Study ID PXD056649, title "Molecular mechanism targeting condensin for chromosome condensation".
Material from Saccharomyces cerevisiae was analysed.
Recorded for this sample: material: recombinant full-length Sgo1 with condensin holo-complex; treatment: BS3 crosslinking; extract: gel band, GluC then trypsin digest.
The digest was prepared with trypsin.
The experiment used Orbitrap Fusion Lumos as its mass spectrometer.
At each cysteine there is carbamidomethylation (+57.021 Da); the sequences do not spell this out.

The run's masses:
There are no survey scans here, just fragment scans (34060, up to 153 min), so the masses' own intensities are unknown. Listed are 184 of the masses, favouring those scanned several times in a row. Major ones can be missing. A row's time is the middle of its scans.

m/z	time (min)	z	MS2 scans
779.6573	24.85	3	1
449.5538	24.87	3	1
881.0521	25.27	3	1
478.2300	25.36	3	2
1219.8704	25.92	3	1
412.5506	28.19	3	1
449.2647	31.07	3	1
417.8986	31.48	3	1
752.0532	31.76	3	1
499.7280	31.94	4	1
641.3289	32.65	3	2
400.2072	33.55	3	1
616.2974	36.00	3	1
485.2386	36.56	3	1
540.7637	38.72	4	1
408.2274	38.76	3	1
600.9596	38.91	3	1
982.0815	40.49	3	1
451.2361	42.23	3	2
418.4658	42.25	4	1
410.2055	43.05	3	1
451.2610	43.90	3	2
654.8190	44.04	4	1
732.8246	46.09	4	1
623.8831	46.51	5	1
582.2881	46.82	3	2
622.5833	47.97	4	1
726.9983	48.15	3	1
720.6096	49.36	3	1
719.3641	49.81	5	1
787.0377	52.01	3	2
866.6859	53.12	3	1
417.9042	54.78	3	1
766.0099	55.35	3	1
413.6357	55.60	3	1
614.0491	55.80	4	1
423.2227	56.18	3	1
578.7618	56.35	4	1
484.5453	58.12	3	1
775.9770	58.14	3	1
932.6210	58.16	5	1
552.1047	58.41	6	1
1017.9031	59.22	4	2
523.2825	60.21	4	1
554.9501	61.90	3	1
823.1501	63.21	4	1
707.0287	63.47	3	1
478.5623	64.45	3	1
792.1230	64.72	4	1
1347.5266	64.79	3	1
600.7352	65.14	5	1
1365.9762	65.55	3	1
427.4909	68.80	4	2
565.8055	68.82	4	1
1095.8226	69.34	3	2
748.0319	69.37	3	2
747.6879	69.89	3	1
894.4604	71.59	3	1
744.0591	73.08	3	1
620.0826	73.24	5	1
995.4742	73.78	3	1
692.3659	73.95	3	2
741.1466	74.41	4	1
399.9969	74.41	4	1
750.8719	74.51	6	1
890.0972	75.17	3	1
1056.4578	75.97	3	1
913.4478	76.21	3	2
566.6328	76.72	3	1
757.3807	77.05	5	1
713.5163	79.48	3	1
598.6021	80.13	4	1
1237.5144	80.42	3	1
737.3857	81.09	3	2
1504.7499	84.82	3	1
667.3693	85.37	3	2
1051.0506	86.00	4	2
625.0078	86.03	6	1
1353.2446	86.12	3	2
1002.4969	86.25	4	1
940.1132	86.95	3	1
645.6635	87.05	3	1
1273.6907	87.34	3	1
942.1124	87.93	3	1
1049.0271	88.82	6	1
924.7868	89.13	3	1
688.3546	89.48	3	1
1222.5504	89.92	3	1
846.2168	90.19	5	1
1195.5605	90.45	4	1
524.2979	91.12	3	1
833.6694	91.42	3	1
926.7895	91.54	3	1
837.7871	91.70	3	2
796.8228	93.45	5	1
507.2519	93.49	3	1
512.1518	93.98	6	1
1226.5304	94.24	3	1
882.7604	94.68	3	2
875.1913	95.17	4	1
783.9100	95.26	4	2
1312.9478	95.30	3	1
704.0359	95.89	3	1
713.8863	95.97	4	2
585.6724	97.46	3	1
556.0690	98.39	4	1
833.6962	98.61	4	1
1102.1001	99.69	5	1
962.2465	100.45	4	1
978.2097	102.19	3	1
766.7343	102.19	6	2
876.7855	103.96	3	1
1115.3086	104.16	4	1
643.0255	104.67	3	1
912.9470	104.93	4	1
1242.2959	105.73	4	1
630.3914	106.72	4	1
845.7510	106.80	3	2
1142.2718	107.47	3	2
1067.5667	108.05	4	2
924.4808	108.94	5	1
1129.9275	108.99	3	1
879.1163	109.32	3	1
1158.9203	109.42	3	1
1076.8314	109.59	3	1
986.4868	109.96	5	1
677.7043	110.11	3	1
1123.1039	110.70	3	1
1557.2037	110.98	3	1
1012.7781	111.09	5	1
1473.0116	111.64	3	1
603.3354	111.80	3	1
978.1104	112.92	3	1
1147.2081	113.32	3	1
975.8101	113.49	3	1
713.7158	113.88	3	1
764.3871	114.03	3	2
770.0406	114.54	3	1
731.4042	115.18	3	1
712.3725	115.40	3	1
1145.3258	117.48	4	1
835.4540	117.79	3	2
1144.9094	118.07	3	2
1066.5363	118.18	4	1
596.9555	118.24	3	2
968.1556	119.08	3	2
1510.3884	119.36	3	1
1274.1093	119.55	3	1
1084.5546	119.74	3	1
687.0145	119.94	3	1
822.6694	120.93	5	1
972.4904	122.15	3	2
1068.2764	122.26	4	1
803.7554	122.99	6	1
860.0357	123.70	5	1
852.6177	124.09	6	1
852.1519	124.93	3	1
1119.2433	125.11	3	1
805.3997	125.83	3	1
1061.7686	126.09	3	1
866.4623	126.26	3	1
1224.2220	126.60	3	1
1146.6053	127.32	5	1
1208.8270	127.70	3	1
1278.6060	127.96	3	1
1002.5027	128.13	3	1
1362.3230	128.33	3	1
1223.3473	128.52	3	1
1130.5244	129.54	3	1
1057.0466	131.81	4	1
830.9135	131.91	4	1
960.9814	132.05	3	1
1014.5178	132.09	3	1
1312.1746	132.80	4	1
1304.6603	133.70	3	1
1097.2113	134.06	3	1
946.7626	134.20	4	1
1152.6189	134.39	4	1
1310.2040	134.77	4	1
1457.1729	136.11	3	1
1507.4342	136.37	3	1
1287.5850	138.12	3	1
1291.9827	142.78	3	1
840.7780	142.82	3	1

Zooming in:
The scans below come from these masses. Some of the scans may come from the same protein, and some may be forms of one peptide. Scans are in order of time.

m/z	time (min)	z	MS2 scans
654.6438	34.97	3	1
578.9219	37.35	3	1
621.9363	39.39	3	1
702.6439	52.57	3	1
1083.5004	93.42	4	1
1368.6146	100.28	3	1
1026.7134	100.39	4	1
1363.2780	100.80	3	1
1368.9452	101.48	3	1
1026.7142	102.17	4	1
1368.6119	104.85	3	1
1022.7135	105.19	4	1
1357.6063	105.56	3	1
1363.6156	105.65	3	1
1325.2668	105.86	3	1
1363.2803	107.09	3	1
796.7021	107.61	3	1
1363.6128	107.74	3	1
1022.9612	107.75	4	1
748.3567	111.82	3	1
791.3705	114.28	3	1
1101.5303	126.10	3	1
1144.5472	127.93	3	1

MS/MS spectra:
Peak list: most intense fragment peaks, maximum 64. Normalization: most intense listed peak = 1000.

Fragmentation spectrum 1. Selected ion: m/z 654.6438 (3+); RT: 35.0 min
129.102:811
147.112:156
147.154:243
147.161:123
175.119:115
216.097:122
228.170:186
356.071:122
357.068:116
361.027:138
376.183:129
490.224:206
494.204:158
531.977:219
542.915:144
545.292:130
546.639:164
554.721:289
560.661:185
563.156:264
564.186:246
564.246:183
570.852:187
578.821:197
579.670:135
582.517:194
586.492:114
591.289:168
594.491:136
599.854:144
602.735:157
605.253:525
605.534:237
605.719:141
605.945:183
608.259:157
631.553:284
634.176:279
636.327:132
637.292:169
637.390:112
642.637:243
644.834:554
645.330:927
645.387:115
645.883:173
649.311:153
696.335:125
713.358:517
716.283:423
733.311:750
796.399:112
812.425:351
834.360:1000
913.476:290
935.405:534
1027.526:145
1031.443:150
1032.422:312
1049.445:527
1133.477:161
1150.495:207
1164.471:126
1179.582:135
Peaks accounted for:
ion	m/z
y1	147.11
y4	376.18
y5	490.22
y6	605.25
y7	733.31
y8	834.36
y9	935.41
y10	1049.45
y11	1150.50
b2	228.17
b7	713.36
b8	812.43
b9	913.48
b10	1027.53
y1-H2O	129.10
y7-NH3	716.28
y10-H2O	1031.44
y10-NH3	1032.42
y11-NH3	1133.48
b7-NH3	696.34
int TN	216.10
Peptide call: VKNQGADVTNTTQDNGGDK
How sure: firm
Other contenders: nothing close
Source protein: Condensin complex subunit 1 (YCS4, Q06156)

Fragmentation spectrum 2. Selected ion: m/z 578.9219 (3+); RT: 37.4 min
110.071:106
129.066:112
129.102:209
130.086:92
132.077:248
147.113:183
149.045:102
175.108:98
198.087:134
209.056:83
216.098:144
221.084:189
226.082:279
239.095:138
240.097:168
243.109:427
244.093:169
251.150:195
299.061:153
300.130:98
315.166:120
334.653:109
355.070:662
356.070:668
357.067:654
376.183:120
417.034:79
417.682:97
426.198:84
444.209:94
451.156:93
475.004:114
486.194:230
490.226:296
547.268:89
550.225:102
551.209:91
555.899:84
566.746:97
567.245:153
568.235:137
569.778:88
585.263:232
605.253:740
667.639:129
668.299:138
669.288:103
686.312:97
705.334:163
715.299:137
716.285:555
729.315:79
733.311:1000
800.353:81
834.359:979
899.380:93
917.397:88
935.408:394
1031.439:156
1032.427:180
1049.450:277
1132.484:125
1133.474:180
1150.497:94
Against scan 1, the neutral mass is about 227.17 Da lighter. Recurring here: that scan's y4, y5, y6, y7, y8, y9, y10 and y11. Shifted by that mass: scan 1's b7 to 486.19 (b5 here), b8 to 585.26 (b6 here), b9 to 686.31 (b7 here), b10 to 800.35 (b8 here).
Peaks accounted for:
ion	m/z
y1	147.11
y4	376.18
y5	490.23
y6	605.25
y7	733.31
y8	834.36
y8(2+)	417.68
y9	935.41
y10	1049.45
y11	1150.50
b2	243.11
b3	300.13
b5	486.19
b6	585.26
b7	686.31
b8	800.35
y1-H2O	129.10
y1-NH3	130.09
y7-H2O	715.30
y7-NH3	716.29
y9-H2O	917.40
y10-H2O	1031.44
y10-NH3	1032.43
y11-H2O	1132.48
y11-NH3	1133.47
y11-H2O(2+)	566.75
b2-NH3	226.08
b6-NH3	568.24
b7-H2O	668.30
b7-NH3	669.29
int GA	129.07
int TN-H2O	198.09
int TN	216.10
int QD	244.09
int VTN	315.17
Peptide call: NQGADVTNTTQDNGGDK
How sure: firm
Other contenders: nothing close
Source protein: Condensin complex subunit 1 (YCS4, Q06156)

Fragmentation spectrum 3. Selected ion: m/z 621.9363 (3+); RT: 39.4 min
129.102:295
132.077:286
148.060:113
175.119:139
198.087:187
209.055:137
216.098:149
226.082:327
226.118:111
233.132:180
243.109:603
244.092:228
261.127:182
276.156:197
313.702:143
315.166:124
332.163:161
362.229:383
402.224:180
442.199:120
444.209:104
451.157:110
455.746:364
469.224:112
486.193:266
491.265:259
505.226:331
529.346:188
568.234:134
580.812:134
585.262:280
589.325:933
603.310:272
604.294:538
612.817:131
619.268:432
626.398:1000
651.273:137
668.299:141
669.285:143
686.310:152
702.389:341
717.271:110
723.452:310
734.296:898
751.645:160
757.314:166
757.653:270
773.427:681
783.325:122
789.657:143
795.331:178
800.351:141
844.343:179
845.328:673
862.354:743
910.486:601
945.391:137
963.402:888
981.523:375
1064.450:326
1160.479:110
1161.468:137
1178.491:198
Compared with scan 2, this peptide measures about 129.04 Da heavier. Recurring here: that scan's b2, b5, b6, b7 and b8. Shifted by that mass: scan 2's y1 to 276.16 (y2 here), y4 to 505.23 (y5 here), y5 to 619.27 (y6 here), y6 to 734.30 (y7 here), y7 to 862.35 (y8 here).
Peaks accounted for:
ion	m/z
y1	148.06
y2	276.16
y5	505.23
y6	619.27
y7	734.30
y8	862.35
y9	963.40
y10	1064.45
y11	1178.49
b2	243.11
b5	486.19
b6	585.26
b7	686.31
b8	800.35
y7-NH3	717.27
y8-H2O	844.34
y8-NH3	845.33
y9-H2O	945.39
y11-H2O	1160.48
y11-NH3	1161.47
b2-NH3	226.08
b6-NH3	568.23
b7-H2O	668.30
b7-NH3	669.29
b8-NH3	783.33
int TN-H2O	198.09
int TN	216.10
int QD	244.09
int VTN	315.17
Peptide call: NQGADVTNTTQDNGGDKE
How sure: firm
Other contenders: nothing close
Source protein: Condensin complex subunit 1 (YCS4, Q06156)

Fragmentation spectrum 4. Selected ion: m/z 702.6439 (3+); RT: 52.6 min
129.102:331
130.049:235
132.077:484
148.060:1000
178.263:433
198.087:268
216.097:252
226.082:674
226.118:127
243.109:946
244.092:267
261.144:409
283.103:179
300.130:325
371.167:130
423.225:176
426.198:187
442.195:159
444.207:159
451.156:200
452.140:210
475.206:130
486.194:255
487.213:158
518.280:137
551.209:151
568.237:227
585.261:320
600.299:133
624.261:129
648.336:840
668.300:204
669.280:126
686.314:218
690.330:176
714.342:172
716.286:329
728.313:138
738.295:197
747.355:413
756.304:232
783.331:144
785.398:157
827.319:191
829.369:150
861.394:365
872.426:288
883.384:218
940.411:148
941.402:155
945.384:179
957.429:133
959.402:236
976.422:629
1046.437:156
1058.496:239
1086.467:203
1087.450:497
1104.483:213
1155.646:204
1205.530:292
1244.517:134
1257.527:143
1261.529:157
Relative to scan 3, this peptide measures about 242.12 Da heavier. The peaks in common include scan 3's b2, b5, b6, b7 and y1. Moved by the same mass: that scan's y2 to 518.28 (y4 here), y5 to 747.36 (y7 here), y6 to 861.39 (y8 here), y7 to 976.42 (y9 here), y8 to 1104.48 (y10 here).
Peaks accounted for:
ion	m/z
y1	148.06
y2	261.14
y4	518.28
y6	690.33
y7	747.36
y8	861.39
y9	976.42
y10	1104.48
y11	1205.53
b2	243.11
b3	300.13
b4	371.17
b5	486.19
b6	585.26
b7	686.31
y1-H2O	130.05
y9-NH3	959.40
y10-H2O	1086.47
y10-NH3	1087.45
b2-NH3	226.08
b3-NH3	283.10
b6-NH3	568.24
b7-H2O	668.30
b7-NH3	669.28
b8-NH3	783.33
b9-H2O	883.38
int TN-H2O	198.09
int TN	216.10
int QD	244.09
Peptide call: NQGADVTNTTQDNGGDKELE
How sure: firm
Other contenders: nothing close
Source protein: Condensin complex subunit 1 (YCS4, Q06156)

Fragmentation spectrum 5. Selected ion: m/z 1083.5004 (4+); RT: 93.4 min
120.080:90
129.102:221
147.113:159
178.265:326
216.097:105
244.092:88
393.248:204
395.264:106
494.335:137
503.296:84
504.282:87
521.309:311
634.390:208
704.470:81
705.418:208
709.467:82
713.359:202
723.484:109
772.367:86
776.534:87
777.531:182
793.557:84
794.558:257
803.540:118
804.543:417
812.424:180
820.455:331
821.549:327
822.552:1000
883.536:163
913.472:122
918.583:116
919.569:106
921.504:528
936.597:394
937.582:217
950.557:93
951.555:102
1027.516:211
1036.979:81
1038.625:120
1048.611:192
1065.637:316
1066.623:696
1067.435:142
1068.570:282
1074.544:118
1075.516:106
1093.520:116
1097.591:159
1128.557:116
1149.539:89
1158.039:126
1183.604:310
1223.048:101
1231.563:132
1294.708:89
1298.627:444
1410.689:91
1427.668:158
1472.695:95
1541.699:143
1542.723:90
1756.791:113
Compared with scan 1, this peptide measures about 2369.06 Da heavier. Recurring here: scan 1's b7, b8, b9, b10 and y1.
Peaks accounted for:
ion	m/z
y1	147.11
y3	393.25
y4	521.31
y5	634.39
y7	820.46
y8	921.50
y9	1068.57
y10	1183.60
y11	1298.63
y12	1427.67
y13	1541.70
y16	1756.79
b7	713.36
b8	812.42
b9	913.47
b10	1027.52
b11	1128.56
b14	1472.70
b20(2+)	1036.98
b21(2+)	1093.52
b22(2+)	1158.04
b22(3+)	772.37
b23(2+)	1231.56
y1-H2O	129.10
y4-H2O	503.30
y4-NH3	504.28
b22-NH3(2+)	1149.54
b23-NH3(2+)	1223.05
int TN	216.10
int QD	244.09
F immonium	120.08
Peptide call: VKNQGADVTNTTQDNGGDKELEM(ox)IGGTNEDDFTDAIQFVK
How sure: firm
Other contenders: nothing close
Source protein: Condensin complex subunit 1 (YCS4, Q06156)

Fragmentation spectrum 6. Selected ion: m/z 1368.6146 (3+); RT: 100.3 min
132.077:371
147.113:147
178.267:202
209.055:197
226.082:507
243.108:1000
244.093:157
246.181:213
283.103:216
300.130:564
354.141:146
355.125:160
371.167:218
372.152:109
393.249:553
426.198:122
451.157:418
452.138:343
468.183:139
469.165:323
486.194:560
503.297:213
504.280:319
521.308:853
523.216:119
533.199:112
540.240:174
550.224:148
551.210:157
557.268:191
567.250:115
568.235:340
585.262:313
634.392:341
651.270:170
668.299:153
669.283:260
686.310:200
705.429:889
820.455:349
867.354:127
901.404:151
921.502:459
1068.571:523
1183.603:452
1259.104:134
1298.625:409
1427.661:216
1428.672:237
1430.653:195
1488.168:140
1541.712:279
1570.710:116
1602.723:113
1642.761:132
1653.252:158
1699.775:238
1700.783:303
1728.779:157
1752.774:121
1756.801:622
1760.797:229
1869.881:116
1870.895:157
Compared with scan 5, the neutral mass is about 227.15 Da lighter. The peaks in common include that scan's y7, y8, y9, y10, y11, y12, y13 and y16. Moved by the same mass: that scan's b8 to 585.26 (b6 here), b9 to 686.31 (b7 here), b11 to 901.40 (b9 here).
Peaks accounted for:
ion	m/z
y1	147.11
y2	246.18
y3	393.25
y4	521.31
y5	634.39
y6	705.43
y7	820.46
y8	921.50
y9	1068.57
y10	1183.60
y11	1298.63
y12	1427.66
y13	1541.71
y14	1642.76
y15	1699.78
y16	1756.80
y17	1869.88
b2	243.11
b3	300.13
b4	371.17
b5	486.19
b6	585.26
b7	686.31
b9	901.40
y4-H2O	503.30
y4-NH3	504.28
b2-NH3	226.08
b3-NH3	283.10
b4-NH3	354.14
b5-H2O	468.18
b5-NH3	469.17
b6-H2O	567.25
b6-NH3	568.24
b7-H2O	668.30
b7-NH3	669.28
a6	557.27
int QD	244.09
int QGAD	372.15
y12 isotope	1428.67
y15 isotope	1700.78
y17 isotope	1870.90
Peptide call: NQGADVTNTTQDNGGDKELEM(ox)IGGTNEDDFTDAIQFVK
How sure: firm
Other contenders: nothing close
Source protein: Condensin complex subunit 1 (YCS4, Q06156)

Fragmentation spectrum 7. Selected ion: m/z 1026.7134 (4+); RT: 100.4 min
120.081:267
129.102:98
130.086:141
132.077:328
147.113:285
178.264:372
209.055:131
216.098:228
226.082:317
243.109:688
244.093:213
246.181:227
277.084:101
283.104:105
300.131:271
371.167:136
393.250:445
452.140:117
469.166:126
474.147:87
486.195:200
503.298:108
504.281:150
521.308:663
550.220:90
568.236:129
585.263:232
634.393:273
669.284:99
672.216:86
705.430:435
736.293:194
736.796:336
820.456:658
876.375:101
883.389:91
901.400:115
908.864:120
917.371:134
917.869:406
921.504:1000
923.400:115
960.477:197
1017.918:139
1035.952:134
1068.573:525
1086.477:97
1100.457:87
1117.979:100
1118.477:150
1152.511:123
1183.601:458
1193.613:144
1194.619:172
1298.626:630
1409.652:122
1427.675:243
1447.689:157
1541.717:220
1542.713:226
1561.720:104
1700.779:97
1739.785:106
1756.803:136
The same neutral mass as scan 6, in a different charge state and at about the same time. Recurring here: that scan's y7, y8, y9, y10, y11, y12, y13 and y16.
Peaks accounted for:
ion	m/z
y1	147.11
y2	246.18
y3	393.25
y4	521.31
y5	634.39
y6	705.43
y7	820.46
y8	921.50
y9	1068.57
y10	1183.60
y11	1298.63
y12	1427.68
y13	1541.72
y16	1756.80
b2	243.11
b3	300.13
b4	371.17
b5	486.20
b6	585.26
b9	901.40
b18(2+)	923.40
b21(2+)	1117.98
y1-H2O	129.10
y1-NH3	130.09
y4-H2O	503.30
y4-NH3	504.28
y12-H2O	1409.65
y16-NH3	1739.79
b2-NH3	226.08
b3-NH3	283.10
b5-NH3	469.17
b6-NH3	568.24
b7-NH3	669.28
b9-H2O	883.39
b20-NH3(2+)	1035.95
int TN	216.10
int QD	244.09
int EM(ox)	277.08
int NEDD	474.15
F immonium	120.08
b21(2+) isotope	1118.48
y13 isotope	1542.71
Peptide call: NQGADVTNTTQDNGGDKELEM(ox)IGGTNEDDFTDAIQFVK
How sure: firm
Other contenders: nothing close
Source protein: Condensin complex subunit 1 (YCS4, Q06156)

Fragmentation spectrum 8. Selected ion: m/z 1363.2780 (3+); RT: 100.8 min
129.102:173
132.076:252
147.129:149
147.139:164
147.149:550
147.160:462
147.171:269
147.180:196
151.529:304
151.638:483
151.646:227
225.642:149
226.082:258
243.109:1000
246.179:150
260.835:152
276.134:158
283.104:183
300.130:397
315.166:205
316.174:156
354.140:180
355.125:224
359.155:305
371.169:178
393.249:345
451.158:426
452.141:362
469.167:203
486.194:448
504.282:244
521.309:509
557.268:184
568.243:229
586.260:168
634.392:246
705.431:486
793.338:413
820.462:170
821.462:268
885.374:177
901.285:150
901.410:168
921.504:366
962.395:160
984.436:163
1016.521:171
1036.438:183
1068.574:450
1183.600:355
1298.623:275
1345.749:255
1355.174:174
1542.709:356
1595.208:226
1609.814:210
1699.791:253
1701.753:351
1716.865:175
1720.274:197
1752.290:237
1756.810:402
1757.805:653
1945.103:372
Compared with scan 6, the neutral mass is about 16.01 Da lighter. Recurring here: that scan's y6, y7, y8, y9, y10, y11, y15 and y16.
Peaks accounted for:
ion	m/z
y2	246.18
y3	393.25
y4	521.31
y5	634.39
y6	705.43
y7	820.46
y8	921.50
y9	1068.57
y10	1183.60
y11	1298.62
y15	1699.79
y16	1756.81
y31(2+)	1701.75
y32(2+)	1752.29
b2	243.11
b3	300.13
b4	371.17
b5	486.19
b9	901.41
y1-H2O	129.10
y4-NH3	504.28
b2-NH3	226.08
b3-NH3	283.10
b4-NH3	354.14
b5-NH3	469.17
b6-NH3	568.24
b10-H2O	984.44
int QF	276.13
int VTN	315.17
y16 isotope	1757.81
Peptide call: NQGADVTNTTQDNGGDKELEMIGGTNEDDFTDAIQFVK
How sure: firm
Other contenders: nothing close
Source protein: Condensin complex subunit 1 (YCS4, Q06156)

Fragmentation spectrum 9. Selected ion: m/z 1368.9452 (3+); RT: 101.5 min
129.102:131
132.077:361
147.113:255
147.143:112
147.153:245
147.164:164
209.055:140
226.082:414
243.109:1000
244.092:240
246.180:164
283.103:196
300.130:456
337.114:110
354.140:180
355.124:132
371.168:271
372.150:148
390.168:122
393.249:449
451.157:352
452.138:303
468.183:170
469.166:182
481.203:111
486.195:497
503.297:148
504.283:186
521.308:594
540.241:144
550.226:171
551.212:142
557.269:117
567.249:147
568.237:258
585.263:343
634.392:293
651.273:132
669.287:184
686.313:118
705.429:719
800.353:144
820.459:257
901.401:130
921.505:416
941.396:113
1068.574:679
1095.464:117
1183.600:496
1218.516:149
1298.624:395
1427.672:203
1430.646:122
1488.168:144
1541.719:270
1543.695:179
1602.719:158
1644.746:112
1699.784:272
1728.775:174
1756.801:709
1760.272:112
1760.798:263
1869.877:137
Against scan 7, this peptide measures about 0.99 Da heavier. The peaks in common include that scan's y7, y8, y9, y10, y11, y12, y13 and y16.
Peaks accounted for:
ion	m/z
y1	147.11
y2	246.18
y3	393.25
y4	521.31
y5	634.39
y6	705.43
y7	820.46
y8	921.51
y9	1068.57
y10	1183.60
y11	1298.62
y12	1427.67
y13	1541.72
y15	1699.78
y16	1756.80
y17	1869.88
y26(2+)	1430.65
y27(2+)	1488.17
y29(2+)	1602.72
b2	243.11
b3	300.13
b4	371.17
b5	486.20
b6	585.26
b7	686.31
b8	800.35
b9	901.40
y1-H2O	129.10
y4-H2O	503.30
y4-NH3	504.28
b2-NH3	226.08
b3-NH3	283.10
b4-NH3	354.14
b5-H2O	468.18
b5-NH3	469.17
b6-H2O	567.25
b6-NH3	568.24
b7-NH3	669.29
a6	557.27
int QD	244.09
int QGAD	372.15
int LEM(ox)	390.17
Peptide call: NQGADVTNTTQDN(deam)GGDKELEM(ox)IGGTNEDDFTDAIQFVK
How sure: fair
Other contenders: nothing close
Source protein: Condensin complex subunit 1 (YCS4, Q06156), if the peptide is right

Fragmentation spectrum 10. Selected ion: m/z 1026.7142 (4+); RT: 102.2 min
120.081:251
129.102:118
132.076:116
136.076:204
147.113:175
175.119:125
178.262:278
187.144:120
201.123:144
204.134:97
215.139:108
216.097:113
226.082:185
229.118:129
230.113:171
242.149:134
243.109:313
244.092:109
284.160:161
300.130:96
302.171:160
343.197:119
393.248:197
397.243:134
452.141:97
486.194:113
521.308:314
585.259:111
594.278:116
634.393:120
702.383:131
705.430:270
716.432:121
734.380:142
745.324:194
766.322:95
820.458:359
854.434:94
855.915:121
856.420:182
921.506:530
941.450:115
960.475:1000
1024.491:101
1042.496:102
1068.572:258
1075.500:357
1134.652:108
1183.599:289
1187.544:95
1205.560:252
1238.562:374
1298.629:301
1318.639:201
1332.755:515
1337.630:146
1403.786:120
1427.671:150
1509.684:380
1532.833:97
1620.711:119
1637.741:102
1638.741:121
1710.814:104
Same precursor as scan 7, but 2 min later. Shared peaks include that scan's y5, y6, y7, y8, y9, y10, y11 and y12.
Peaks accounted for:
ion	m/z
y1	147.11
y3	393.25
y4	521.31
y5	634.39
y6	705.43
y7	820.46
y8	921.51
y9	1068.57
y10	1183.60
y11	1298.63
y12	1427.67
b2	243.11
b3	300.13
b5	486.19
b6	585.26
y1-H2O	129.10
b2-NH3	226.08
int GGT	216.10
int GAD	244.09
F immonium	120.08
Peptide call: NQGADVTNTTQDNGGDKELEM(ox)IGGTNEDDFTDAIQFVK
How sure: good
Other contenders: nothing close
Source protein: Condensin complex subunit 1 (YCS4, Q06156)

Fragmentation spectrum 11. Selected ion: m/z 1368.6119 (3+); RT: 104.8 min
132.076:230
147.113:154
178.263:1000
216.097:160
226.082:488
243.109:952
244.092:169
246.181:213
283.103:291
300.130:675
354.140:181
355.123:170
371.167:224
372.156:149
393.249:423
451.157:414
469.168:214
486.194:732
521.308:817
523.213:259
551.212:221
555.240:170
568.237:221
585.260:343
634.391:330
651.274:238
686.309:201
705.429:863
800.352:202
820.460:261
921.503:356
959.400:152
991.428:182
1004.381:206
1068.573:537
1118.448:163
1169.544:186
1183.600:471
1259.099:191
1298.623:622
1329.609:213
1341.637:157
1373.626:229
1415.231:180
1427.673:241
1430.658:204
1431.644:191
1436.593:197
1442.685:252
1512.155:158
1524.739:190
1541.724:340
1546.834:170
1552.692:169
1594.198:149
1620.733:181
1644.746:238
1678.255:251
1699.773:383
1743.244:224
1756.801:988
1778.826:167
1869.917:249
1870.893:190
The same precursor as scan 6, but 5 min later. Recurring here: scan 6's y8, y9, y10, y11, y12, y13, y15 and y16.
Peaks accounted for:
ion	m/z
y1	147.11
y2	246.18
y3	393.25
y4	521.31
y5	634.39
y6	705.43
y7	820.46
y8	921.50
y9	1068.57
y10	1183.60
y11	1298.62
y12	1427.67
y13	1541.72
y15	1699.77
y16	1756.80
b2	243.11
b3	300.13
b4	371.17
b5	486.19
b6	585.26
b7	686.31
b8	800.35
b2-NH3	226.08
b3-NH3	283.10
b4-NH3	354.14
b5-NH3	469.17
b6-NH3	568.24
int TN	216.10
int QD	244.09
Peptide call: NQGADVTNTTQDNGGDKELEM(ox)IGGTNEDDFTDAIQFVK
How sure: firm
Other contenders: nothing close
Source protein: Condensin complex subunit 1 (YCS4, Q06156)

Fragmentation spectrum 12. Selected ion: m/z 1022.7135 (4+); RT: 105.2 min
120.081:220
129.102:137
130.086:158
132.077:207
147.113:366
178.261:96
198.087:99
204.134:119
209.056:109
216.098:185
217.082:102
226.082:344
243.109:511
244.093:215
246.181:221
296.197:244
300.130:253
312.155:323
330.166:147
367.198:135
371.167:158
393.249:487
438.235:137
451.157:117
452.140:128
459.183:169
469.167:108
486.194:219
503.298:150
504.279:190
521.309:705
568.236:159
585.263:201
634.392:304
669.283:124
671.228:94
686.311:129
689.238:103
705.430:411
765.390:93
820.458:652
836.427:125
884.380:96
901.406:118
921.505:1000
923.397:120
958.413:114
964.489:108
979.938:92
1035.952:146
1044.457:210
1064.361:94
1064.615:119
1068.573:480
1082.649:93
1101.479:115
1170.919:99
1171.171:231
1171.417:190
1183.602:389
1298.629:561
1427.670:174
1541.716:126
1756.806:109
Same neutral mass as scan 8, at another charge, but 4 min later. Shared peaks include that scan's y5, y6, y7, y8, y9, y10, y11 and y16.
Peaks accounted for:
ion	m/z
y1	147.11
y2	246.18
y3	393.25
y4	521.31
y5	634.39
y6	705.43
y7	820.46
y8	921.51
y9	1068.57
y10	1183.60
y11	1298.63
y12	1427.67
y13	1541.72
y16	1756.81
b2	243.11
b3	300.13
b4	371.17
b5	486.19
b6	585.26
b7	686.31
b9	901.41
b18(2+)	923.40
b19(2+)	979.94
b20(2+)	1044.46
y1-H2O	129.10
y1-NH3	130.09
y4-H2O	503.30
y4-NH3	504.28
b2-NH3	226.08
b5-NH3	469.17
b6-NH3	568.24
b7-NH3	669.28
b9-NH3	884.38
b20-NH3(2+)	1035.95
int TN-H2O	198.09
int TN	216.10
int TD	217.08
int QD	244.09
int TQDN	459.18
F immonium	120.08
Peptide call: NQGADVTNTTQDNGGDKELEMIGGTNEDDFTDAIQFVK
How sure: firm
Other contenders: nothing close
Source protein: Condensin complex subunit 1 (YCS4, Q06156)

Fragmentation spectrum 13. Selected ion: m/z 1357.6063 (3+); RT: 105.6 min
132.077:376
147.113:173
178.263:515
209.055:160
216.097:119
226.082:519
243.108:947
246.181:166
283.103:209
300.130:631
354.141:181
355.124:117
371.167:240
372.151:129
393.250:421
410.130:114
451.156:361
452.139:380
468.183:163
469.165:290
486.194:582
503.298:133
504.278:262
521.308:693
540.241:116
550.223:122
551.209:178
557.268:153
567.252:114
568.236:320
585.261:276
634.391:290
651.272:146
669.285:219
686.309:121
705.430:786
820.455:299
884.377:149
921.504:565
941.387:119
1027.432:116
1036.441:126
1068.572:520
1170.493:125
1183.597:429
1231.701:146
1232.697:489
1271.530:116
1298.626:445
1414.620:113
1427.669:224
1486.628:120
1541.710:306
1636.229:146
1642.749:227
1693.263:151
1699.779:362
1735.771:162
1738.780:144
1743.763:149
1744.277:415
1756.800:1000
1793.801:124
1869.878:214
Peaks accounted for:
ion	m/z
y1	147.11
y2	246.18
y3	393.25
y4	521.31
y5	634.39
y6	705.43
y7	820.46
y8	921.50
y9	1068.57
y10	1183.60
y11	1298.63
y12	1427.67
y13	1541.71
y14	1642.75
y15	1699.78
y16	1756.80
y17	1869.88
y30(2+)	1636.23
y31(2+)	1693.26
y32(2+)	1743.76
b2	243.11
b3	300.13
b4	371.17
b5	486.19
b6	585.26
b7	686.31
y4-H2O	503.30
y4-NH3	504.28
y16-H2O	1738.78
b2-NH3	226.08
b3-NH3	283.10
b4-NH3	354.14
b5-H2O	468.18
b5-NH3	469.17
b6-H2O	567.25
b6-NH3	568.24
b7-NH3	669.29
b9-NH3	884.38
b20-NH3(2+)	1027.43
a6	557.27
int TN	216.10
int QGAD	372.15
y32(2+) isotope	1744.28
Peptide call: NQGADVTNTTQDN(-nh3)GGDKELEMIGGTNEDDFTDAIQFVK
How sure: tentative
Other contenders: NQGADVTNTTQ(-nh3)DNGGDKELEMIGGTNEDDFTDAIQFVK [speculative]; NQGADVTN(-nh3)TTQDNGGDKELEMIGGTNEDDFTDAIQFVK [speculative]
The site of the modification is ambiguous.
Source protein: Condensin complex subunit 1 (YCS4, Q06156), if the peptide is right

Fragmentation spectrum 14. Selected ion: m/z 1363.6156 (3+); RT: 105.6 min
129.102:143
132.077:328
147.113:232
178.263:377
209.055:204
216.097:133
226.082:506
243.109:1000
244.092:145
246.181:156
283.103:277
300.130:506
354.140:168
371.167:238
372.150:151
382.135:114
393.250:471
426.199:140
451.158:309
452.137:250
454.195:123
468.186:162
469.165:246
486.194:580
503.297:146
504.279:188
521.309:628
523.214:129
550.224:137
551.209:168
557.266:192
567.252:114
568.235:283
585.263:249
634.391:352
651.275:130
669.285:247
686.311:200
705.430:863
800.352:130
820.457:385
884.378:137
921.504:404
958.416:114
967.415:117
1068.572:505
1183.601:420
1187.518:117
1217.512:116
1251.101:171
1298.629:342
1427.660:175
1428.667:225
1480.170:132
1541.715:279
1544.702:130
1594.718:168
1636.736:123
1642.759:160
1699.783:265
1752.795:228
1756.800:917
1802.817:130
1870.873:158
Peaks accounted for:
ion	m/z
y1	147.11
y2	246.18
y3	393.25
y4	521.31
y5	634.39
y6	705.43
y7	820.46
y8	921.50
y9	1068.57
y10	1183.60
y11	1298.63
y12	1427.66
y13	1541.72
y14	1642.76
y15	1699.78
y16	1756.80
y27(2+)	1480.17
y29(2+)	1594.72
y32(2+)	1752.80
b2	243.11
b3	300.13
b4	371.17
b5	486.19
b6	585.26
b7	686.31
b8	800.35
y1-H2O	129.10
y4-H2O	503.30
y4-NH3	504.28
y30-NH3(2+)	1636.74
b2-NH3	226.08
b3-NH3	283.10
b4-NH3	354.14
b5-H2O	468.19
b5-NH3	469.17
b6-H2O	567.25
b6-NH3	568.24
b7-NH3	669.29
b9-NH3	884.38
a6	557.27
int TN	216.10
int QD	244.09
int QGAD	372.15
y12 isotope	1428.67
Peptide call: NQGADVTNTTQDN(deam)GGDKELEMIGGTNEDDFTDAIQFVK
How sure: tentative
Other contenders: nothing close
Source protein: Condensin complex subunit 1 (YCS4, Q06156), if the peptide is right

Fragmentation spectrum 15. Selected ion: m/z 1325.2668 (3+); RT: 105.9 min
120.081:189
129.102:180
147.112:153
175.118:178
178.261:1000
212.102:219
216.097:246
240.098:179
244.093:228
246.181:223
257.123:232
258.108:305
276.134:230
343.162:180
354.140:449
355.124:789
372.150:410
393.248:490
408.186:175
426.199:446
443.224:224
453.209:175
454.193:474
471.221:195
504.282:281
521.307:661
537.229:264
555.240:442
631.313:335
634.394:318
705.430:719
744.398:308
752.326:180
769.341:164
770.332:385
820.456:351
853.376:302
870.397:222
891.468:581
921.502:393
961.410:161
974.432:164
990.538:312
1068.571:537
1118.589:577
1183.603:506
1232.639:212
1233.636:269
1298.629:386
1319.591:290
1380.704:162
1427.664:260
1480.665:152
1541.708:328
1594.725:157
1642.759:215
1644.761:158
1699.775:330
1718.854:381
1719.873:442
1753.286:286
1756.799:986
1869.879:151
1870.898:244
Compared with scan 8, the neutral mass is about 114.03 Da lighter. Shared peaks include that scan's y6, y7, y8, y9, y10, y11, y15 and y16. Moved by the same mass, divided by the ion's charge: that scan's b5 to 372.15 (b4 here), y31(2+) to 1644.76 (y30(2+) here).
Peaks accounted for:
ion	m/z
y1	147.11
y2	246.18
y3	393.25
y4	521.31
y5	634.39
y6	705.43
y7	820.46
y8	921.50
y9	1068.57
y10	1183.60
y11	1298.63
y12	1427.66
y13	1541.71
y14	1642.76
y15	1699.78
y16	1756.80
y17	1869.88
y30(2+)	1644.76
b3	257.12
b4	372.15
b5	471.22
y1-H2O	129.10
y4-NH3	504.28
b3-NH3	240.10
b4-H2O	354.14
b4-NH3	355.12
b5-H2O	453.21
b5-NH3	454.19
b6-NH3	555.24
b8-H2O	769.34
b8-NH3	770.33
b9-H2O	870.40
a5	443.22
precursor-NH3(3+)	1319.59
int TN	216.10
int QD	244.09
int QF	276.13
int GADV	343.16
F immonium	120.08
y17 isotope	1870.90
Peptide call: QGADVTNTTQDNGGDKELEMIGGTNEDDFTDAIQFVK
How sure: firm
Other contenders: nothing close
Source protein: Condensin complex subunit 1 (YCS4, Q06156)

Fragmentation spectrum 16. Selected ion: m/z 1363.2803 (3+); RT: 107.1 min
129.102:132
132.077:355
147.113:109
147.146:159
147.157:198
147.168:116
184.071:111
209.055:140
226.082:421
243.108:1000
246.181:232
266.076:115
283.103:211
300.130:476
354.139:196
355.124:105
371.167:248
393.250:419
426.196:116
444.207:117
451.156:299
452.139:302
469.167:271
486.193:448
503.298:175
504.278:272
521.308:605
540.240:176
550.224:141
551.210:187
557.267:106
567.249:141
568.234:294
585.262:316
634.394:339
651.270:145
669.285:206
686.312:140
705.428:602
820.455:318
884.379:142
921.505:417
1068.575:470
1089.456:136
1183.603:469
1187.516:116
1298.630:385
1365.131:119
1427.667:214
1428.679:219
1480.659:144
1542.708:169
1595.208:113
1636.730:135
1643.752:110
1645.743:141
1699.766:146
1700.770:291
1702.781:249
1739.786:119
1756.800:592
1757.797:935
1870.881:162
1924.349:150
Same neutral mass as scan 12, at another charge, but 2 min later. Shared peaks include that scan's y6, y7, y8, y9, y10, y11, y12 and y16.
Peaks accounted for:
ion	m/z
y1	147.11
y2	246.18
y3	393.25
y4	521.31
y5	634.39
y6	705.43
y7	820.46
y8	921.51
y9	1068.58
y10	1183.60
y11	1298.63
y12	1427.67
y15	1699.77
y16	1756.80
y25(2+)	1365.13
b2	243.11
b3	300.13
b4	371.17
b5	486.19
b6	585.26
b7	686.31
y1-H2O	129.10
y4-H2O	503.30
y4-NH3	504.28
y16-NH3	1739.79
b2-NH3	226.08
b3-NH3	283.10
b4-NH3	354.14
b5-NH3	469.17
b6-H2O	567.25
b6-NH3	568.23
b7-NH3	669.29
b9-NH3	884.38
a6	557.27
y12 isotope	1428.68
y15 isotope	1700.77
y16 isotope	1757.80
Peptide call: NQGADVTNTTQDNGGDKELEMIGGTNEDDFTDAIQFVK
How sure: firm
Other contenders: nothing close
Source protein: Condensin complex subunit 1 (YCS4, Q06156)

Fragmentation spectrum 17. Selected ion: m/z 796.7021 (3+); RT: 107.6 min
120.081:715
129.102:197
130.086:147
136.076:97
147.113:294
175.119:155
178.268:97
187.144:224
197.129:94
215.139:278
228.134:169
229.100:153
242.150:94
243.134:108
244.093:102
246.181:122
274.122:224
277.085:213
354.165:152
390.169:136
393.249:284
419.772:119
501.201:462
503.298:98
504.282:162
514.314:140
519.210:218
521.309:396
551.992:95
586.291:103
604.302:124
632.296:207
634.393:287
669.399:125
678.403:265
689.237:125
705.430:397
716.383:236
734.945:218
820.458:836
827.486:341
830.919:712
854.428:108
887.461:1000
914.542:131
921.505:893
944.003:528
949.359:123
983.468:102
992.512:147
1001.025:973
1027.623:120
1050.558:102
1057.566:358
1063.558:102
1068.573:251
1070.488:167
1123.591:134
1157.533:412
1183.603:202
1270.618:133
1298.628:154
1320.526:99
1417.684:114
Against scan 11, this peptide measures about 1715.73 Da lighter. Recurring here: scan 11's y4, y5, y6, y7, y8, y9, y10 and y11.
Peaks accounted for:
ion	m/z
y1	147.11
y2	246.18
y3	393.25
y3(2+)	197.13
y4	521.31
y5	634.39
y6	705.43
y7	820.46
y8	921.51
y9	1068.57
y10	1183.60
y11	1298.63
b2	243.13
b4	519.21
b5	632.30
b12	1320.53
y1-H2O	129.10
y1-NH3	130.09
y4-H2O	503.30
y4-NH3	504.28
y9-H2O	1050.56
b3-H2O	354.17
b4-H2O	501.20
a2	215.14
a5	604.30
int IGG	228.13
int IQ	242.15
int NE	244.09
int EM(ox)	277.09
int LEM(ox)	390.17
F immonium	120.08
Peptide call: ELEM(ox)IGGTNEDDFTDAIQFVK
How sure: firm
Other contenders: nothing close
Source protein: Condensin complex subunit 1 (YCS4, Q06156)

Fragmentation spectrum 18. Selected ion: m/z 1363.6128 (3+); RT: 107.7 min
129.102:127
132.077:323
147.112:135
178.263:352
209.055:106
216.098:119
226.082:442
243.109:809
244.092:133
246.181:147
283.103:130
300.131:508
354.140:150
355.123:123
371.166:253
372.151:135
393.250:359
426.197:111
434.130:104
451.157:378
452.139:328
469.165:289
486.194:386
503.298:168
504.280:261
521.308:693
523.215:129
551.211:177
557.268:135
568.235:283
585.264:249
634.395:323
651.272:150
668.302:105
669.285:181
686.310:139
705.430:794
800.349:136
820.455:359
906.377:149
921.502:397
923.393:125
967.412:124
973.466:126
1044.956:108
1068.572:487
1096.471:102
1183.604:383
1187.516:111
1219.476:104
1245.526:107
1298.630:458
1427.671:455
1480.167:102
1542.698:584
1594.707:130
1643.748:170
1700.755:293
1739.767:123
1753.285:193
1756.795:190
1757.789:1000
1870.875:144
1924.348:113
Against scan 12, the neutral mass is about 0.99 Da heavier. Recurring here: scan 12's y5, y6, y7, y8, y9, y10, y11 and y12. Shifted by that mass: scan 12's y13 to 1542.70, y16 to 1757.79.
Peaks accounted for:
ion	m/z
y1	147.11
y2	246.18
y3	393.25
y4	521.31
y5	634.40
y6	705.43
y7	820.46
y8	921.50
y9	1068.57
y10	1183.60
y11	1298.63
y12	1427.67
y13	1542.70
y14	1643.75
y15	1700.76
y16	1757.79
y17	1870.88
y27(2+)	1480.17
y29(2+)	1594.71
b2	243.11
b3	300.13
b4	371.17
b5	486.19
b6	585.26
b7	686.31
b8	800.35
b12	1245.53
b18(2+)	923.39
y1-H2O	129.10
y4-H2O	503.30
y4-NH3	504.28
y16-H2O	1739.77
b2-NH3	226.08
b3-NH3	283.10
b4-NH3	354.14
b5-NH3	469.17
b6-NH3	568.24
b7-H2O	668.30
b7-NH3	669.29
a6	557.27
int TN	216.10
int QD	244.09
int QGAD	372.15
Peptide call: NQGADVTNTTQDNGGDKELEMIGGTN(deam)EDDFTDAIQFVK
How sure: firm
Other contenders: nothing close
Source protein: Condensin complex subunit 1 (YCS4, Q06156)

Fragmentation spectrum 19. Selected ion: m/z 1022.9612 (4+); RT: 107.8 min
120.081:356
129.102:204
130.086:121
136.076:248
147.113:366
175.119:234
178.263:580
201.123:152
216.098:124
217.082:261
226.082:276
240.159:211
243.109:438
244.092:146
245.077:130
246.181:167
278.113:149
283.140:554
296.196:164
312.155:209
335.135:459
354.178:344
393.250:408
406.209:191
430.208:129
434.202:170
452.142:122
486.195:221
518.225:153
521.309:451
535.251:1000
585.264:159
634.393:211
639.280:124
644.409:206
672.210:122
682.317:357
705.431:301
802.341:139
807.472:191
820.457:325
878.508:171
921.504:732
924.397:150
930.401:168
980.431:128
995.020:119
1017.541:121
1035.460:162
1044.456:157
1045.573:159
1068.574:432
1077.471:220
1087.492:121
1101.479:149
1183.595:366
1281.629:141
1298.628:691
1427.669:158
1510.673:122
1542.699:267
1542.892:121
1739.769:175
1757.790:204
The same neutral mass as scan 18, at another charge and at about the same time. Recurring here: that scan's y7, y8, y9, y10, y11, y12, y13 and y16.
Peaks accounted for:
ion	m/z
y1	147.11
y2	246.18
y3	393.25
y4	521.31
y5	634.39
y6	705.43
y7	820.46
y8	921.50
y9	1068.57
y10	1183.60
y11	1298.63
y12	1427.67
y13	1542.70
y16	1757.79
b2	243.11
b5	486.20
b6	585.26
b20(2+)	1044.46
y1-H2O	129.10
y1-NH3	130.09
y16-H2O	1739.77
b2-NH3	226.08
b20-H2O(2+)	1035.46
int VT	201.12
int TN	216.10
int TN(deam)	217.08
int QD	244.09
int N(deam)E	245.08
F immonium	120.08
Peptide call: NQGADVTNTTQDNGGDKELEMIGGTN(deam)EDDFTDAIQFVK
How sure: fair
Other contenders: NQGADVTNTTQDN(deam)GGDKELEMIGGTNEDDFTDAIQFVK [speculative]
Source protein: Condensin complex subunit 1 (YCS4, Q06156), if the peptide is right

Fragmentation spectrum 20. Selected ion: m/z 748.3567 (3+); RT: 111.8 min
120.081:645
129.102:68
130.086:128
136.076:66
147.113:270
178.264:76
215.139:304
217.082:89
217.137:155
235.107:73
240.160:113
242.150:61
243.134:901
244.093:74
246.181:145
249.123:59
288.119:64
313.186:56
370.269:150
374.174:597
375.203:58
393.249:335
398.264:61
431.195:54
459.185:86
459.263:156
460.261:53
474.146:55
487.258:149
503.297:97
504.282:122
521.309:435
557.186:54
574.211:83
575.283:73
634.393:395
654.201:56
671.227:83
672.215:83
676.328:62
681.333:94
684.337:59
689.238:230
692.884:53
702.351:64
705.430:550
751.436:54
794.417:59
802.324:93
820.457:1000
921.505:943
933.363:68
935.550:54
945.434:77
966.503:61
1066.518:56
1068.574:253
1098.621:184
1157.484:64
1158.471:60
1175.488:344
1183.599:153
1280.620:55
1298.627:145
Against scan 15, the neutral mass is about 1730.73 Da lighter. Shared peaks include scan 15's y4, y5, y6, y7, y8, y9, y10 and y11.
Peaks accounted for:
ion	m/z
y1	147.11
y2	246.18
y3	393.25
y4	521.31
y5	634.39
y6	705.43
y7	820.46
y8	921.51
y9	1068.57
y10	1183.60
y11	1298.63
b2	243.13
b3	374.17
b4	487.26
b7	702.35
b9	945.43
b11	1175.49
y1-H2O	129.10
y1-NH3	130.09
y4-H2O	503.30
y4-NH3	504.28
y11-H2O	1280.62
b7-H2O	684.34
b11-H2O	1157.48
b11-NH3	1158.47
a2	215.14
a4	459.26
int TD	217.08
int IQ	242.15
int NE	244.09
int FT	249.12
int TDA	288.12
int AIQ	313.19
int QFV	375.20
int EMIG	431.20
int NEDD	474.15
F immonium	120.08
Peptide call: LEMIGGTNEDDFTDAIQFVK
How sure: firm
Other contenders: nothing close
Source protein: Condensin complex subunit 1 (YCS4, Q06156)

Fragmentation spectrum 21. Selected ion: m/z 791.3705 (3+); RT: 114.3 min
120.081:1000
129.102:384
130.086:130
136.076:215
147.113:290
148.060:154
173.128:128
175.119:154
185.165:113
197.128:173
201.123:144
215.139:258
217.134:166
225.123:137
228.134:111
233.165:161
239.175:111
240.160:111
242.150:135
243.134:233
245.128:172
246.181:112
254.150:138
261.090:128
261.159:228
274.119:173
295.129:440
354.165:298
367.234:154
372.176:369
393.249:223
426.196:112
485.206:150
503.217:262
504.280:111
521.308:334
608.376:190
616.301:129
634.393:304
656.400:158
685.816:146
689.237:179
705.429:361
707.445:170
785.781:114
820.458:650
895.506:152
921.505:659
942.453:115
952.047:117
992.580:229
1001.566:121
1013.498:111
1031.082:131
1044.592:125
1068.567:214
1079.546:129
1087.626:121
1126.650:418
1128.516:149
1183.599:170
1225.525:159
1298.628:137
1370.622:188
Relative to scan 17, this peptide measures about 15.99 Da lighter. The peaks in common include that scan's y4, y5, y6, y7, y8, y9, y10 and y11. Shifted by that mass: scan 17's b4 to 503.22, b5 to 616.30.
Peaks accounted for:
ion	m/z
y1	147.11
y2	246.18
y3	393.25
y3(2+)	197.13
y4	521.31
y4(2+)	261.16
y5	634.39
y6	705.43
y7	820.46
y8	921.51
y9	1068.57
y10	1183.60
y11	1298.63
b2	243.13
b3	372.18
b4	503.22
b5	616.30
y1-H2O	129.10
y1-NH3	130.09
y4-NH3	504.28
b2-H2O	225.12
b3-H2O	354.17
b4-H2O	485.21
a2	215.14
int IGG	228.13
int IQ	242.15
int EM	261.09
F immonium	120.08
Peptide call: ELEMIGGTNEDDFTDAIQFVK
How sure: firm
Other contenders: nothing close
Source protein: Condensin complex subunit 1 (YCS4, Q06156)

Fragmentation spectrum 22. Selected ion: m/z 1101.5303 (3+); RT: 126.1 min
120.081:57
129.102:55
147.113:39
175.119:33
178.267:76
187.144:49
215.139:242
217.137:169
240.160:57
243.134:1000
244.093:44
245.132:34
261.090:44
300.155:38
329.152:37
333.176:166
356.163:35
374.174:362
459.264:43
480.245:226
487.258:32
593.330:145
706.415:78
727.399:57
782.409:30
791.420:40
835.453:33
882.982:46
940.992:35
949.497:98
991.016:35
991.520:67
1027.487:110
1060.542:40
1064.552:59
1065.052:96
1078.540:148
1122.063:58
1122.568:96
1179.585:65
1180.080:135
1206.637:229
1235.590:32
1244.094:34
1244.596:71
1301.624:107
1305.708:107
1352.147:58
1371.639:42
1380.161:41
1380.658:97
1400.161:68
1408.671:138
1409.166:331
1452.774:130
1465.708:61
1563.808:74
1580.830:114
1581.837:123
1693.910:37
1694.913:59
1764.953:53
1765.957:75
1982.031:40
Relative to scan 20, this peptide measures about 1059.52 Da heavier. The peaks in common include scan 20's b2, b3, b4 and y1. Moved by the same mass: scan 20's y2 to 1305.71 (y11 here), y3 to 1452.77 (y12 here), y4 to 1580.83 (y13 here), y5 to 1693.91 (y14 here), y6 to 1764.95 (y15 here).
Peaks accounted for:
ion	m/z
y1	147.11
y3	333.18
y4	480.25
y5	593.33
y6	706.42
y7	835.45
y8	949.50
y9	1078.54
y10	1206.64
y11	1305.71
y12	1452.77
y13	1580.83
y14	1693.91
y15	1764.95
y15(2+)	882.98
y17(2+)	991.02
y18(2+)	1064.55
y19(2+)	1122.06
y20(2+)	1179.59
y21(2+)	1244.09
y24(2+)	1380.16
y25(2+)	1408.67
b2	243.13
b3	374.17
b4	487.26
y1-H2O	129.10
y13-NH3	1563.81
y13-NH3(2+)	782.41
y21-NH3(2+)	1235.59
y24-NH3(2+)	1371.64
y25-NH3(2+)	1400.16
b3-H2O	356.16
a2	215.14
a4	459.26
int MI-CO	217.14
int NE	244.09
int MI	245.13
int EM	261.09
int DAI	300.16
F immonium	120.08
y17(2+) isotope	991.52
y18(2+) isotope	1065.05
y19(2+) isotope	1122.57
y20(2+) isotope	1180.08
y21(2+) isotope	1244.60
y24(2+) isotope	1380.66
y25(2+) isotope	1409.17
y13 isotope	1581.84
y14 isotope	1694.91
y15 isotope	1765.96
Peptide call: LEMIGGTNEDDFTDAIQFVKENELLFGEK
How sure: firm
Other contenders: nothing close
Source protein: Condensin complex subunit 1 (YCS4, Q06156)

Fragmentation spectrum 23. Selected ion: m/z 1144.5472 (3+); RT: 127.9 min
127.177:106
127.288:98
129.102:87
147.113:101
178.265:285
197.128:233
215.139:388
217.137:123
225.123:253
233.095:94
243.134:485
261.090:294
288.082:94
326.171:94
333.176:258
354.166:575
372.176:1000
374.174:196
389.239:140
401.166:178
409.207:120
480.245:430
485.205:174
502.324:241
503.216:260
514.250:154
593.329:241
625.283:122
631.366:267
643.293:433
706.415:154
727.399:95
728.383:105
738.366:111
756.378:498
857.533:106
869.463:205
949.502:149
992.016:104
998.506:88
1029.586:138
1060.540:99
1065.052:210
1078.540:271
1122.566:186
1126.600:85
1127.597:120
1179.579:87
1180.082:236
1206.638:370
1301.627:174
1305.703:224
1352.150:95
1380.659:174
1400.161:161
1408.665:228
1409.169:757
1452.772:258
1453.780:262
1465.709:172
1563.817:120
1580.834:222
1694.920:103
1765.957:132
Against scan 22, the neutral mass is about 129.05 Da heavier. Recurring here: that scan's y8, y9, y10, y11, y12, y13, y20(2+) and y25(2+). Moved by the same mass: scan 22's b2 to 372.18 (b3 here), b3 to 503.22 (b4 here).
Peaks accounted for:
ion	m/z
y1	147.11
y3	333.18
y4	480.25
y5	593.33
y6	706.42
y8	949.50
y9	1078.54
y10	1206.64
y11	1305.70
y12	1452.77
y13	1580.83
y20(2+)	1179.58
y25(2+)	1408.67
b2	243.13
b3	372.18
b4	503.22
y1-H2O	129.10
y9-H2O	1060.54
y13-NH3	1563.82
y25-NH3(2+)	1400.16
b2-H2O	225.12
b3-H2O	354.17
b4-H2O	485.21
a2	215.14
int EM-CO	233.10
int EM	261.09
int LEM	374.17
y20(2+) isotope	1180.08
y12 isotope	1453.78
Peptide call: ELEMIGGTNEDDFTDAIQFVKENELLFGEK
How sure: firm
Other contenders: nothing close
Source protein: Condensin complex subunit 1 (YCS4, Q06156)

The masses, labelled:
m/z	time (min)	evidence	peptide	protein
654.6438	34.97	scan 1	VKNQGADVTNTTQDNGGDK	YCS4
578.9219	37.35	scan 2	NQGADVTNTTQDNGGDK	YCS4
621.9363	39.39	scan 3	NQGADVTNTTQDNGGDKE	YCS4
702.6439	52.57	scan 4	NQGADVTNTTQDNGGDKELE	YCS4
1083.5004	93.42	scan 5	VKNQGADVTNTTQDNGGDKELEM(ox)IGGTNEDDFTDAIQFVK	YCS4
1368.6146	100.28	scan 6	NQGADVTNTTQDNGGDKELEM(ox)IGGTNEDDFTDAIQFVK	YCS4
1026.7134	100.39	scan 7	NQGADVTNTTQDNGGDKELEM(ox)IGGTNEDDFTDAIQFVK	YCS4
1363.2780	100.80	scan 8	NQGADVTNTTQDNGGDKELEMIGGTNEDDFTDAIQFVK	YCS4
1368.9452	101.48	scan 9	NQGADVTNTTQDN(deam)GGDKELEM(ox)IGGTNEDDFTDAIQFVK (uncertain)	YCS4, if the peptide is right
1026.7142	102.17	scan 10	NQGADVTNTTQDNGGDKELEM(ox)IGGTNEDDFTDAIQFVK	YCS4
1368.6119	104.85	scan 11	NQGADVTNTTQDNGGDKELEM(ox)IGGTNEDDFTDAIQFVK	YCS4
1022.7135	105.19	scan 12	NQGADVTNTTQDNGGDKELEMIGGTNEDDFTDAIQFVK	YCS4
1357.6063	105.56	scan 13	NQGADVTNTTQDN(-nh3)GGDKELEMIGGTNEDDFTDAIQFVK (only a guess)	YCS4, if the peptide is right
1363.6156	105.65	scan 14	NQGADVTNTTQDN(deam)GGDKELEMIGGTNEDDFTDAIQFVK (only a guess)	YCS4, if the peptide is right
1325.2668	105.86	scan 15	QGADVTNTTQDNGGDKELEMIGGTNEDDFTDAIQFVK	YCS4
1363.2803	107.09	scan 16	NQGADVTNTTQDNGGDKELEMIGGTNEDDFTDAIQFVK	YCS4
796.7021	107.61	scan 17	ELEM(ox)IGGTNEDDFTDAIQFVK	YCS4
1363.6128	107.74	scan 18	NQGADVTNTTQDNGGDKELEMIGGTN(deam)EDDFTDAIQFVK	YCS4
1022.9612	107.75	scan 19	NQGADVTNTTQDNGGDKELEMIGGTN(deam)EDDFTDAIQFVK (uncertain)	YCS4, if the peptide is right
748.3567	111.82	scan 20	LEMIGGTNEDDFTDAIQFVK	YCS4
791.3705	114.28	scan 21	ELEMIGGTNEDDFTDAIQFVK	YCS4
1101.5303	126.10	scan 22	LEMIGGTNEDDFTDAIQFVKENELLFGEK	YCS4
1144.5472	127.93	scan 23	ELEMIGGTNEDDFTDAIQFVKENELLFGEK	YCS4

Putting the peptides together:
- Scans 1, 2, 3, 4, 5, 6, 7, 8, 10, 11, 12, 15, 16, 17, 18, 20, 21, 22 and 23: 11 peptides of Condensin complex subunit 1 (YCS4, Q06156). These scans cover residues 882-930 of its 1176 residues. Scans 9, 13, 14 and 19 may belong here too.